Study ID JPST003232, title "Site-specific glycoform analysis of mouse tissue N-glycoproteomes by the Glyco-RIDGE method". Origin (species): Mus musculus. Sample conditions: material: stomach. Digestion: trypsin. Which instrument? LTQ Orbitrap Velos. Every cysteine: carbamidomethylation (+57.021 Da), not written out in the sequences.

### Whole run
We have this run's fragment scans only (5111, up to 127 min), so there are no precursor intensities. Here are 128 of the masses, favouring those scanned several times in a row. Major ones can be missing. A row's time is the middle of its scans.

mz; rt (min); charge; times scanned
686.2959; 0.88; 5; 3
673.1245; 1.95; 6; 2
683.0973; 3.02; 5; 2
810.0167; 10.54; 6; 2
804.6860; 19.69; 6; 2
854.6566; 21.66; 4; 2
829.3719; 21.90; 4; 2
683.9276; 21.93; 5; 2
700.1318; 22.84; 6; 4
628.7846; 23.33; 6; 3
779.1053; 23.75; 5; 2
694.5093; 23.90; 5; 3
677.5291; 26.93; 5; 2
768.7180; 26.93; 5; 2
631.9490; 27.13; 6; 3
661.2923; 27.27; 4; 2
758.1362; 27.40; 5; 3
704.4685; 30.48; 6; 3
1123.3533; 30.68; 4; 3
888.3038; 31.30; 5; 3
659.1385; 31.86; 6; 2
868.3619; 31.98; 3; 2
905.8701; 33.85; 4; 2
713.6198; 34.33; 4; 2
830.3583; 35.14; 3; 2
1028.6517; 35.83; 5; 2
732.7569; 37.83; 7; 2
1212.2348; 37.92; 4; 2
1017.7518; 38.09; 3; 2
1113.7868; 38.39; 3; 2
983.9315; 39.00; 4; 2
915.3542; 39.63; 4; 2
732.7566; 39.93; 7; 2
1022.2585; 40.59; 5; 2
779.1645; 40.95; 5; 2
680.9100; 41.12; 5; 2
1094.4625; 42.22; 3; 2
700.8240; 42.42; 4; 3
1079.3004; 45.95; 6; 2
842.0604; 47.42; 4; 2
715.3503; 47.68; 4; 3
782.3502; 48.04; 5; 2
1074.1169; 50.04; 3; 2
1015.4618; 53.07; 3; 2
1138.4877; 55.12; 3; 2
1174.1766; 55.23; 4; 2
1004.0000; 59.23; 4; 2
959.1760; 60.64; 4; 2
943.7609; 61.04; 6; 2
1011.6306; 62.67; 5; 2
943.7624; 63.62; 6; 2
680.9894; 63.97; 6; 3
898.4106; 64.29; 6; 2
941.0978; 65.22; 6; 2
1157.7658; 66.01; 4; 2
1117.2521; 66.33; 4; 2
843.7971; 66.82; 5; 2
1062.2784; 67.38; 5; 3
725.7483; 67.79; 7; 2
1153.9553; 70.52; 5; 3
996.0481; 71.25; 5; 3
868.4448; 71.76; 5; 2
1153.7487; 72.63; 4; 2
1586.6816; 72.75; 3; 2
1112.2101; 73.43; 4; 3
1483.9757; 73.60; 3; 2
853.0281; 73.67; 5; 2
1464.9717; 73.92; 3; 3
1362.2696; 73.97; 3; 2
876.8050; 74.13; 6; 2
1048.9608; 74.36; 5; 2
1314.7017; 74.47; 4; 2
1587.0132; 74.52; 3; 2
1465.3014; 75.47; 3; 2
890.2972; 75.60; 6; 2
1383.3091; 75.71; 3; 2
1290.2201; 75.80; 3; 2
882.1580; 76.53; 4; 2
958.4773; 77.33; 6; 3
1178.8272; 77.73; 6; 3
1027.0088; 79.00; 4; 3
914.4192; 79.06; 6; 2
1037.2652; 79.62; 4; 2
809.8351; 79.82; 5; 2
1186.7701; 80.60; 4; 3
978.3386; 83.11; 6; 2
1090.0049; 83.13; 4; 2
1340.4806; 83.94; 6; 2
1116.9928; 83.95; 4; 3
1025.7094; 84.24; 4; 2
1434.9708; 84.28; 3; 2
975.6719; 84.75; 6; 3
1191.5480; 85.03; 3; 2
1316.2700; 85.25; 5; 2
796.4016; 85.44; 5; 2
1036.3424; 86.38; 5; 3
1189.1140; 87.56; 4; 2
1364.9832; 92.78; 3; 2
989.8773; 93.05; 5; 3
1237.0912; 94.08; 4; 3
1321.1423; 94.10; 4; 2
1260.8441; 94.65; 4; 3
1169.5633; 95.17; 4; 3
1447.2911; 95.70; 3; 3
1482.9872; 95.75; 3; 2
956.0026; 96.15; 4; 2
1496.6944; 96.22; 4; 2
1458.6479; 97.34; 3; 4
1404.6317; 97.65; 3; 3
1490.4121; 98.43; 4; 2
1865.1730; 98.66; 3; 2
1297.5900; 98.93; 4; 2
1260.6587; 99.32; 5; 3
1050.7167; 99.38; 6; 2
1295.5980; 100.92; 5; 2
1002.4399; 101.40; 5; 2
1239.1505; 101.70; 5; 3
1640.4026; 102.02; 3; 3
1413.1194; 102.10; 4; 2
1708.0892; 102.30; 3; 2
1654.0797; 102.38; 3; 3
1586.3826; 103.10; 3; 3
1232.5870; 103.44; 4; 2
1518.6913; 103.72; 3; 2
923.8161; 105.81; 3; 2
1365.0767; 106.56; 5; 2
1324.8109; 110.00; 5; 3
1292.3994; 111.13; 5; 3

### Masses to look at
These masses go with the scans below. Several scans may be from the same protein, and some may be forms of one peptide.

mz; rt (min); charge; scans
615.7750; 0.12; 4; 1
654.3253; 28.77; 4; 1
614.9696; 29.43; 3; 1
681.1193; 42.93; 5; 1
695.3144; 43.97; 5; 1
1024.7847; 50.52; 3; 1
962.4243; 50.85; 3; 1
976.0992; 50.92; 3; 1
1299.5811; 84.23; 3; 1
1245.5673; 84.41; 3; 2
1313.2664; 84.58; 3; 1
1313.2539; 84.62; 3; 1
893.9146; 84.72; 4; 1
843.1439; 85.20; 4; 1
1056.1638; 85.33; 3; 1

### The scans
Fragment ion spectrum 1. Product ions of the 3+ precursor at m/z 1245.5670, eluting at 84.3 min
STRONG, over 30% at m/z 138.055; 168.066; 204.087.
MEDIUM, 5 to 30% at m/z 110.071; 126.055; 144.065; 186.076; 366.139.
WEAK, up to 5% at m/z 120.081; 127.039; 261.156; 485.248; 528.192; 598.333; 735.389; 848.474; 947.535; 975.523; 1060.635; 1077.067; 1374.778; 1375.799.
Possible identities: {"NSFN[+1784.6344]ISNLLVLHLSHNK": "fairly confident, 90%"}
Protein: Prolargin (Prelp, Q9JK53)
Fragment matches: 110.071 (imm. H); 120.081 (imm. F); 138.055 (oxonium HexNAc fragment); 144.065 (oxonium HexNAc fragment); 168.066 (oxonium HexNAc-2H2O); 186.076 (oxonium HexNAc-H2O); 204.087 (oxonium HexNAc); 261.156 (y2); 366.139 (oxonium HexHexNAc); 485.248 (y4); 528.192 (oxonium Hex2HexNAc); 598.333 (y5); 735.389 (y6); 848.474 (y7); 947.535 (y8); 975.523 (Y0^2); 1060.635 (y9); 1077.067 (Y1^2); 1374.778 (y12)

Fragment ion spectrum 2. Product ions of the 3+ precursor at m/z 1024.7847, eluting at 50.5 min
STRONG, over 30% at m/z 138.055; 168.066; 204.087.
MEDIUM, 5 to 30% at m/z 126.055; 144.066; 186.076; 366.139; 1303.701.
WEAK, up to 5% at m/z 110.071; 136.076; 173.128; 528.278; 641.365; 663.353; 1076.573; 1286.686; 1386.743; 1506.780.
Possible identities: {"NITAQICIDKK plus an N-glycan near 1769 Da; its composition is open": "fairly confident, 90%"}
Protein: Collagen alpha-1(VI) chain (Col6a1, Q04857)
Fragment matches: 138.055 (oxonium HexNAc fragment); 144.066 (oxonium HexNAc fragment); 168.066 (oxonium HexNAc-2H2O); 186.076 (oxonium HexNAc-H2O); 204.087 (oxonium HexNAc); 366.139 (oxonium HexHexNAc); 528.278 (b5); 641.365 (b6); 663.353 (y5); 1076.573 (y9); 1303.701 (Y0); 1506.780 (Y1)

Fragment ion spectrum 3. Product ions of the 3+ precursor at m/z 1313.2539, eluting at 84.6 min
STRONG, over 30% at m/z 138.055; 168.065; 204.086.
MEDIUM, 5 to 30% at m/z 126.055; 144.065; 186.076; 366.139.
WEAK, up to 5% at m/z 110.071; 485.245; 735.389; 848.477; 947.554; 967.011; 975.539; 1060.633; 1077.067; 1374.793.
Possible identities: {"NSFN[+1987.7138]ISNLLVLHLSHNK": "fairly confident, 90%"}
Protein: Prolargin (Prelp, Q9JK53)
Fragment matches: 110.071 (imm. H); 138.055 (oxonium HexNAc fragment); 144.065 (oxonium HexNAc fragment); 168.065 (oxonium HexNAc-2H2O); 186.076 (oxonium HexNAc-H2O); 204.086 (oxonium HexNAc); 366.139 (oxonium HexHexNAc); 485.245 (y4); 735.389 (y6); 848.477 (y7); 947.554 (y8); 975.539 (Y0^2); 1060.633 (y9); 1077.067 (Y1^2); 1374.793 (y12)

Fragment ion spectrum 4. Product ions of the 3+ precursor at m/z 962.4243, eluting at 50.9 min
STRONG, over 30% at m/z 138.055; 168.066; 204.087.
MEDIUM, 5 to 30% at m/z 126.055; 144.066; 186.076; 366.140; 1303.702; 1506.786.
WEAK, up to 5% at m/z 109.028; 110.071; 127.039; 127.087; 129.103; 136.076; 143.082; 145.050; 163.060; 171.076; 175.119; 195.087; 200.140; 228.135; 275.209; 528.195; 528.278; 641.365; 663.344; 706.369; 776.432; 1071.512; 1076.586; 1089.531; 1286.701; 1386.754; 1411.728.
Possible identities: {"N[+1581.5551]ITAQICIDKK": "fairly confident, 90%"}
Protein: Collagen alpha-1(VI) chain (Col6a1, Q04857)
Fragment matches: 129.103 (y1-H2O); 138.055 (oxonium HexNAc fragment); 144.066 (oxonium HexNAc fragment); 168.066 (oxonium HexNAc-2H2O); 186.076 (oxonium HexNAc-H2O); 200.140 (a2); 204.087 (oxonium HexNAc); 228.135 (b2); 275.209 (y2); 366.140 (oxonium HexHexNAc); 528.195 (oxonium Hex2HexNAc); 528.278 (b5); 641.365 (b6); 663.344 (y5); 776.432 (y6); 1076.586 (y9); 1303.702 (Y0); 1506.786 (Y1)

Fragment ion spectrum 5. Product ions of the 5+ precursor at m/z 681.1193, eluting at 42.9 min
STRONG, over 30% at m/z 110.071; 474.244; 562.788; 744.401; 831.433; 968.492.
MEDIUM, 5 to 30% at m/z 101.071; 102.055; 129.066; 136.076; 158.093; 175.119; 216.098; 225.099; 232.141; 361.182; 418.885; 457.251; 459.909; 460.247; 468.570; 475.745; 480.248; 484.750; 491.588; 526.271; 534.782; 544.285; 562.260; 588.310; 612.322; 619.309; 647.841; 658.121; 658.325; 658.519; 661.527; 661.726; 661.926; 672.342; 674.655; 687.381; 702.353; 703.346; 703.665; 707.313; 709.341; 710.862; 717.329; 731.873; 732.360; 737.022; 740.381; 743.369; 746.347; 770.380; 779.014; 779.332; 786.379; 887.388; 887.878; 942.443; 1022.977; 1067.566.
Possible identities: {"RGVSGSQASDSEGHSDFSEGQAVGAHRQSGAGQR isolated at M+2": "fairly confident, 90%"}
Protein: a variant or close relative of Truncated profilaggrin/filaggrin flaky tail mutant form (Flg, C1KG51), a common contaminant
Fragment matches: 101.071 (imm. Q); 102.055 (imm. E); 110.071 (imm. H); 158.093 (y1-NH3); 175.119 (y1); 216.098 (internal-SGA); 457.251 (b5); 526.271 (b6-H2O); 544.285 (b6); 562.788 (y11^2); 612.322 (y12^2); 647.841 (y13^2); 672.342 (b7); 703.346 (y7); 731.873 (y15-NH3^2); 740.381 (y15^2); 779.332 (b16^2); 1022.977 (y20^2)

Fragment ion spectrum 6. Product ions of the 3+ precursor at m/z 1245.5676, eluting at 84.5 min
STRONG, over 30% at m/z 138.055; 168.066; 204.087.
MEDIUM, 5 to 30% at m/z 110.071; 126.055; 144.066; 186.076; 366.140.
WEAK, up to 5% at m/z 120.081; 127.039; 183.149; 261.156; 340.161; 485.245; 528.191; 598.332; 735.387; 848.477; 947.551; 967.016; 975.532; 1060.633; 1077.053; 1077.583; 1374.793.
Possible identities: {"NSFN[+1784.6344]ISNLLVLHLSHNK": "fairly confident, 90%"}
Protein: Prolargin (Prelp, Q9JK53)
Fragment matches: 110.071 (imm. H); 120.081 (imm. F); 138.055 (oxonium HexNAc fragment); 144.066 (oxonium HexNAc fragment); 168.066 (oxonium HexNAc-2H2O); 186.076 (oxonium HexNAc-H2O); 204.087 (oxonium HexNAc); 261.156 (y2); 366.140 (oxonium HexHexNAc); 485.245 (y4); 528.191 (oxonium Hex2HexNAc); 598.332 (y5); 735.387 (y6); 848.477 (y7); 947.551 (y8); 975.532 (Y0^2); 1060.633 (y9); 1077.053 (Y1^2); 1374.793 (y12)

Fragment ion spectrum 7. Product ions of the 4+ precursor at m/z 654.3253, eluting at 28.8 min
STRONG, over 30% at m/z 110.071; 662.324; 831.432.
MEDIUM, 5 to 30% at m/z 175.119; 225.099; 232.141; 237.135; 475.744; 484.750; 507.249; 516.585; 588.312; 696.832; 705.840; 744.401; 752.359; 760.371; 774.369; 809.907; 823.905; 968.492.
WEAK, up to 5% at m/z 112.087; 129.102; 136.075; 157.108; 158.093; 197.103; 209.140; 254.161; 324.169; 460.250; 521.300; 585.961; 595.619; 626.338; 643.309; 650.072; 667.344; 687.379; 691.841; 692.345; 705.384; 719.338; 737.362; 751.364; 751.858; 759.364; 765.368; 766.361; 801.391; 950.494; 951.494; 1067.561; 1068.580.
Possible identities: {"RPRQPSPSQSSDSHVHSGVQVEGR": "confident, 99%"}
Protein: Truncated profilaggrin/filaggrin flaky tail mutant form (Flg, C1KG51), a common contaminant
Fragment matches: 110.071 (imm. H); 112.087 (imm. R-NH3); 157.108 (y1-H2O); 158.093 (y1-NH3); 175.119 (y1); 197.103 (internal-SH-CO); 225.099 (internal-SH); 232.141 (y2); 237.135 (b2-NH3); 254.161 (b2); 324.169 (internal-SHV); 460.250 (y4); 475.744 (y9-H2O^2); 484.750 (y9^2); 516.585 (b14^3); 521.300 (b4-NH3); 588.312 (y5); 643.309 (b18^3); 650.072 (p-NH3^4); 662.324 (b12^2); 687.379 (y6); 696.832 (b13-H2O^2); 705.384 (b6-NH3); 705.840 (b13^2); 744.401 (y7); 765.368 (b14-H2O^2); 774.369 (b14^2); 823.905 (b15^2); 831.432 (y8); 968.492 (y9); 1067.561 (y10)

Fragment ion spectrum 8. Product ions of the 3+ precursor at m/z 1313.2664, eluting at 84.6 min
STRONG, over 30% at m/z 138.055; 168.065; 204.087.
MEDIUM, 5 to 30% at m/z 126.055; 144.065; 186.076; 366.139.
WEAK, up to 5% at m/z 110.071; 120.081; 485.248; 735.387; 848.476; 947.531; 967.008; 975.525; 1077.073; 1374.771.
Possible identities: {"NSFN[+1987.7138]ISNLLVLHLSHNK": "fairly confident, 90%"}
Protein: Prolargin (Prelp, Q9JK53)
Fragment matches: 110.071 (imm. H); 120.081 (imm. F); 138.055 (oxonium HexNAc fragment); 144.065 (oxonium HexNAc fragment); 168.065 (oxonium HexNAc-2H2O); 186.076 (oxonium HexNAc-H2O); 204.087 (oxonium HexNAc); 366.139 (oxonium HexHexNAc); 485.248 (y4); 735.387 (y6); 848.476 (y7); 947.531 (y8); 975.525 (Y0^2); 1077.073 (Y1^2); 1374.771 (y12)

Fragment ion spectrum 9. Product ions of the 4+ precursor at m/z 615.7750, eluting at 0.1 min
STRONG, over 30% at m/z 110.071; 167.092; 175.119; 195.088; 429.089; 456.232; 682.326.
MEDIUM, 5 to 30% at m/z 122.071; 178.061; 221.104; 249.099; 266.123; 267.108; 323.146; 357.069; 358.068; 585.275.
Possible identities: {"GHQHQHQHQHEHEQPESGHR": "fairly confident, 90%"}
Protein: Truncated profilaggrin/filaggrin flaky tail mutant form (Flg, C1KG51), a common contaminant
Fragment matches: 110.071 (imm. H); 167.092 (a2); 175.119 (y1); 195.088 (b2); 249.099 (internal-HE-H2O); 266.123 (internal-HQ); 267.108 (internal-HE); 323.146 (b3); 456.232 (y4); 585.275 (y5); 682.326 (y6)

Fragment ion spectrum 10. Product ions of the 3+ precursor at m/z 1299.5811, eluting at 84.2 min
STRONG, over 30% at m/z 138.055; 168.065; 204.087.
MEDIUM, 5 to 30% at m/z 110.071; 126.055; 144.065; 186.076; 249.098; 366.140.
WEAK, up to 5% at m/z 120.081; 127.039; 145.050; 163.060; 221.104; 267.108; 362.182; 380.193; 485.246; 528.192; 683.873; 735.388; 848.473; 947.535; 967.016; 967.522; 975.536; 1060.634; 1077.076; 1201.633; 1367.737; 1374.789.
Possible identities: {"NSFN[+1946.6873]ISNLLVLHLSHNK": "fairly confident, 90%"}
Protein: Prolargin (Prelp, Q9JK53)
Fragment matches: 110.071 (imm. H); 120.081 (imm. F); 138.055 (oxonium HexNAc fragment); 144.065 (oxonium HexNAc fragment); 168.065 (oxonium HexNAc-2H2O); 186.076 (oxonium HexNAc-H2O); 204.087 (oxonium HexNAc); 366.140 (oxonium HexHexNAc); 485.246 (y4); 528.192 (oxonium Hex2HexNAc); 735.388 (y6); 848.473 (y7); 947.535 (y8); 975.536 (Y0^2); 1060.634 (y9); 1077.076 (Y1^2); 1374.789 (y12)

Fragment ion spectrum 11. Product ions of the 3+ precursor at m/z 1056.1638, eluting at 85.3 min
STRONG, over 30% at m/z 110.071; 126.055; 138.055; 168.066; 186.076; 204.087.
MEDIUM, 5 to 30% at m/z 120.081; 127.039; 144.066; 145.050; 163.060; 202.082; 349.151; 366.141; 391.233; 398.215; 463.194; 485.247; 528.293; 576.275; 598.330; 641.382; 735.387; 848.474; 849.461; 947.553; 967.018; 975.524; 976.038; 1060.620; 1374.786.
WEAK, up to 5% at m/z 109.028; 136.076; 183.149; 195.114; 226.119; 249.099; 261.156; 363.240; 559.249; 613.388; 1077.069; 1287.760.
Possible identities: {"NSFN[+1216.4229]ISNLLVLHLSHNK": "fairly confident, 90%"}
Protein: Prolargin (Prelp, Q9JK53)
Fragment matches: 110.071 (imm. H); 120.081 (imm. F); 138.055 (oxonium HexNAc fragment); 144.066 (oxonium HexNAc fragment); 168.066 (oxonium HexNAc-2H2O); 186.076 (oxonium HexNAc-H2O); 202.082 (b2); 204.087 (oxonium HexNAc); 261.156 (y2); 349.151 (b3); 366.141 (oxonium HexHexNAc); 398.215 (y3); 463.194 (b4); 485.247 (y4); 559.249 (b5-NH3); 576.275 (b5); 598.330 (y5); 735.387 (y6); 848.474 (y7); 975.524 (Y0^2); 1060.620 (y9); 1077.069 (Y1^2); 1287.760 (y11); 1374.786 (y12)

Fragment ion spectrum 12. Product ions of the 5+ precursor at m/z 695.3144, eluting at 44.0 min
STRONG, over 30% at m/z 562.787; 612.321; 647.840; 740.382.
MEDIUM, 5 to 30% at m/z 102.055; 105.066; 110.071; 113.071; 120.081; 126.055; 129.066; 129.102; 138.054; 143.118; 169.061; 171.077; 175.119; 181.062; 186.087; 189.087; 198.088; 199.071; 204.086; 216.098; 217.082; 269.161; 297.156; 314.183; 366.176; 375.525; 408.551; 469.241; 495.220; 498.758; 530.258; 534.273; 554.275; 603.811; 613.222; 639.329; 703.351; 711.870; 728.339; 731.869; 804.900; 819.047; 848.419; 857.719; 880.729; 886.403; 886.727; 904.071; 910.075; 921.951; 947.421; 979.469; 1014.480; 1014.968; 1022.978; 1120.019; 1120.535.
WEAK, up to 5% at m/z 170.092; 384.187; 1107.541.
Possible identities: {"RGVSESQ[+0.9840]ASDSEGHSDFSEGQAVGAHRQSGAGQR": "fairly confident, 85%", "RGVSESQASDSEGHSDFSEGQAVGAHRQSGAGQR isolated at M+1": "doubtful, 5%"}
Protein: Truncated profilaggrin/filaggrin flaky tail mutant form (Flg, C1KG51), a common contaminant
Fragment matches for the first candidate: 102.055 (imm. E); 110.071 (imm. H); 120.081 (imm. F); 129.066 (internal-GA); 175.119 (y1); 186.087 (internal-GQ); 189.087 (internal-SE-CO); 198.088 (internal-QS-H2O); 199.071 (internal-SE-H2O); 216.098 (internal-QS); 217.082 (internal-SE); 375.525 (y11^3); 408.551 (y12^3); 498.758 (y9^2); 534.273 (y10^2); 554.275 (y11-NH3^2); 562.787 (y11^2); 603.811 (y12-NH3^2); 612.321 (y12^2); 639.329 (y13-NH3^2); 647.840 (y13^2); 703.351 (y7); 711.870 (y14^2); 731.869 (y15-NH3^2); 740.382 (y15^2); 804.900 (y16^2); 819.047 (y24^3); 848.419 (y17^2); 886.403 (y26^3); 910.075 (y27^3); 921.951 (y18^2); 979.469 (y19^2); 1014.480 (y20-NH3^2); 1022.978 (y20^2); 1107.541 (y11-NH3); 1120.019 (y22^2)

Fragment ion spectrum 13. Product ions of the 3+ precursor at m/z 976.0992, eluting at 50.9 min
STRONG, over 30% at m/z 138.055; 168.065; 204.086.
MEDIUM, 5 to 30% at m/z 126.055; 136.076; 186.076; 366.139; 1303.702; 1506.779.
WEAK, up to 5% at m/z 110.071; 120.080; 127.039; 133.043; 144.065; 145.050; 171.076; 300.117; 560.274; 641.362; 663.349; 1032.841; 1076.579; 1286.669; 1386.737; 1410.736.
Possible identities: {"N[+1622.5816]ITAQICIDKK": "fairly confident, 90%"}
Protein: Collagen alpha-1(VI) chain (Col6a1, Q04857)
Fragment matches: 133.043 (imm. C(cam)); 138.055 (oxonium HexNAc fragment); 144.065 (oxonium HexNAc fragment); 168.065 (oxonium HexNAc-2H2O); 186.076 (oxonium HexNAc-H2O); 204.086 (oxonium HexNAc); 366.139 (oxonium HexHexNAc); 641.362 (b6); 663.349 (y5); 1076.579 (y9); 1303.702 (Y0); 1506.779 (Y1)

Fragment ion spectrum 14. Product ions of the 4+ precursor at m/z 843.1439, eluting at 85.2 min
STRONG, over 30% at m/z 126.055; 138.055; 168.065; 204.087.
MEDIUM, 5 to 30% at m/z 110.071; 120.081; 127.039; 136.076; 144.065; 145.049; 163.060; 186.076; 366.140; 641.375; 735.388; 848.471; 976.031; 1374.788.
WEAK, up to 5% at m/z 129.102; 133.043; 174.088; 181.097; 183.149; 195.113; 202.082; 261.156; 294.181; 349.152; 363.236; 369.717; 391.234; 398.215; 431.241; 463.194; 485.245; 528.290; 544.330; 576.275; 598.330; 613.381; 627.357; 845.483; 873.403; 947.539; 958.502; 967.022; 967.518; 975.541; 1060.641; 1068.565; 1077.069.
Possible identities: {"NSFN[+1419.5022]ISNLLVLHLSHNK": "fairly confident, 90%"}
Protein: Prolargin (Prelp, Q9JK53)
Fragment matches: 110.071 (imm. H); 120.081 (imm. F); 129.102 (y1-H2O); 138.055 (oxonium HexNAc fragment); 144.065 (oxonium HexNAc fragment); 168.065 (oxonium HexNAc-2H2O); 174.088 (a2); 186.076 (oxonium HexNAc-H2O); 202.082 (b2); 204.087 (oxonium HexNAc); 261.156 (y2); 349.152 (b3); 366.140 (oxonium HexHexNAc); 398.215 (y3); 463.194 (b4); 485.245 (y4); 576.275 (b5); 598.330 (y5); 735.388 (y6); 848.471 (y7); 873.403 (b8-NH3); 947.539 (y8); 975.541 (Y0^2); 1077.069 (Y1^2); 1374.788 (y12)

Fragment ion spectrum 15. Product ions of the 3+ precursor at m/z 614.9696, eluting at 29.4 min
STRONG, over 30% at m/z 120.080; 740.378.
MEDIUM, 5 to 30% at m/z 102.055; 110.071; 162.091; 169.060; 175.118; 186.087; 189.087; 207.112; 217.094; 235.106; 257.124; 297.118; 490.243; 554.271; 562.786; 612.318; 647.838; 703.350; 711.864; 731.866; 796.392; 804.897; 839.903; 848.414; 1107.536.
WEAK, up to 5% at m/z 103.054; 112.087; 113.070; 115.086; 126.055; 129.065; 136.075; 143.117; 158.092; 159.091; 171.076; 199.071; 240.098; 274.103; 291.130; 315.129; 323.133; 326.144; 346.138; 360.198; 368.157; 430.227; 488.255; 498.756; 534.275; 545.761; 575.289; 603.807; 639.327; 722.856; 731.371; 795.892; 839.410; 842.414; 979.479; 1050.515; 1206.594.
Compared with scan 12, the neutral mass is about 1629.65 Da lighter. Recurring here: that scan's y10^2, y11^2, y12^2, y13^2, y14^2, y15^2, y16^2 and y17^2.
Possible identities: {"FSEGQAVGAHRQSGAGQR": "confident, 99%"}
Protein: Truncated profilaggrin/filaggrin flaky tail mutant form (Flg, C1KG51), a common contaminant
Fragment matches: 102.055 (imm. E); 110.071 (imm. H); 112.087 (imm. R-NH3); 120.080 (imm. F); 129.065 (internal-GA); 158.092 (y1-NH3); 175.118 (y1); 186.087 (internal-GQ); 207.112 (a2); 217.094 (b2-H2O); 235.106 (b2); 257.124 (internal-GQA); 274.103 (internal-SEG); 297.118 (internal-EGQ-H2O); 315.129 (internal-EGQ); 346.138 (b3-H2O); 360.198 (y3); 430.227 (y8^2); 488.255 (y5); 490.243 (y9-NH3^2); 498.756 (y9^2); 534.275 (y10^2); 554.271 (y11-NH3^2); 562.786 (y11^2); 575.289 (y6); 603.807 (y12-NH3^2); 612.318 (y12^2); 639.327 (y13-NH3^2); 647.838 (y13^2); 703.350 (y7); 711.864 (y14^2); 731.371 (y15-H2O^2); 731.866 (y15-NH3^2); 740.378 (y15^2); 795.892 (y16-H2O^2); 796.392 (y16-NH3^2); 804.897 (y16^2); 839.410 (y17-H2O^2); 839.903 (y17-NH3^2); 842.414 (y8-NH3); 848.414 (y17^2); 979.479 (y9-NH3); 1050.515 (y10-NH3); 1107.536 (y11-NH3); 1206.594 (y12-NH3)

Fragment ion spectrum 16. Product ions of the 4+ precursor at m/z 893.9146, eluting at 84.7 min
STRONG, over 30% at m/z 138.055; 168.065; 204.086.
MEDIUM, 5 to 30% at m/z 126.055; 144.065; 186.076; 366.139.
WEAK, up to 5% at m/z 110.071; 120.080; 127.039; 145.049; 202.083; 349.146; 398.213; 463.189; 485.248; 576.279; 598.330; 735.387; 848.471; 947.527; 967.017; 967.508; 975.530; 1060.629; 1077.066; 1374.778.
Possible identities: {"NSFN[+1622.5816]ISNLLVLHLSHNK": "fairly confident, 90%"}
Protein: Prolargin (Prelp, Q9JK53)
Fragment matches: 110.071 (imm. H); 120.080 (imm. F); 138.055 (oxonium HexNAc fragment); 144.065 (oxonium HexNAc fragment); 168.065 (oxonium HexNAc-2H2O); 186.076 (oxonium HexNAc-H2O); 202.083 (b2); 204.086 (oxonium HexNAc); 349.146 (b3); 366.139 (oxonium HexHexNAc); 398.213 (y3); 463.189 (b4); 485.248 (y4); 576.279 (b5); 598.330 (y5); 735.387 (y6); 848.471 (y7); 947.527 (y8); 975.530 (Y0^2); 1060.629 (y9); 1077.066 (Y1^2); 1374.778 (y12)

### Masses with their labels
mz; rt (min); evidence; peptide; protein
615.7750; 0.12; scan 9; GHQHQHQHQHEHEQPESGHR; Flg, a contaminant
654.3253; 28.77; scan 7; RPRQPSPSQSSDSHVHSGVQVEGR; Flg, a contaminant
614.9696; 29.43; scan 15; FSEGQAVGAHRQSGAGQR; Flg, a contaminant
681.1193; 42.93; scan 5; RGVSGSQASDSEGHSDFSEGQAVGAHRQSGAGQR isolated at M+2; a variant or close relative of Flg, a contaminant
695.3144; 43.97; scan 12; RGVSESQ[+0.9840]ASDSEGHSDFSEGQAVGAHRQSGAGQR; Flg, a contaminant
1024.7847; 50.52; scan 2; NITAQICIDKK plus an N-glycan near 1769 Da; its composition is open; Col6a1
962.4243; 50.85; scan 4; N[+1581.5551]ITAQICIDKK; Col6a1
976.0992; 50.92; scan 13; N[+1622.5816]ITAQICIDKK; Col6a1
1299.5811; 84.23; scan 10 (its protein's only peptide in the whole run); NSFN[+1946.6873]ISNLLVLHLSHNK; Prelp (rests on one peptide)
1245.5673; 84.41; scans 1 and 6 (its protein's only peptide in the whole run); NSFN[+1784.6344]ISNLLVLHLSHNK; Prelp (rests on one peptide)
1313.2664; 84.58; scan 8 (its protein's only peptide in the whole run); NSFN[+1987.7138]ISNLLVLHLSHNK; Prelp (rests on one peptide)
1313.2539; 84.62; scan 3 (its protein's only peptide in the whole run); NSFN[+1987.7138]ISNLLVLHLSHNK; Prelp (rests on one peptide)
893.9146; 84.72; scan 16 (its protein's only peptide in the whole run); NSFN[+1622.5816]ISNLLVLHLSHNK; Prelp (rests on one peptide)
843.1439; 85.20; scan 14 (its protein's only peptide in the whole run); NSFN[+1419.5022]ISNLLVLHLSHNK; Prelp (rests on one peptide)
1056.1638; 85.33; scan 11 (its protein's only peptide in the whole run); NSFN[+1216.4229]ISNLLVLHLSHNK; Prelp (rests on one peptide)

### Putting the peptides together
- Scans 5, 7, 9, 12 and 15: 5 peptides of Truncated profilaggrin/filaggrin flaky tail mutant form (Flg, C1KG51), a common contaminant or of its close relatives.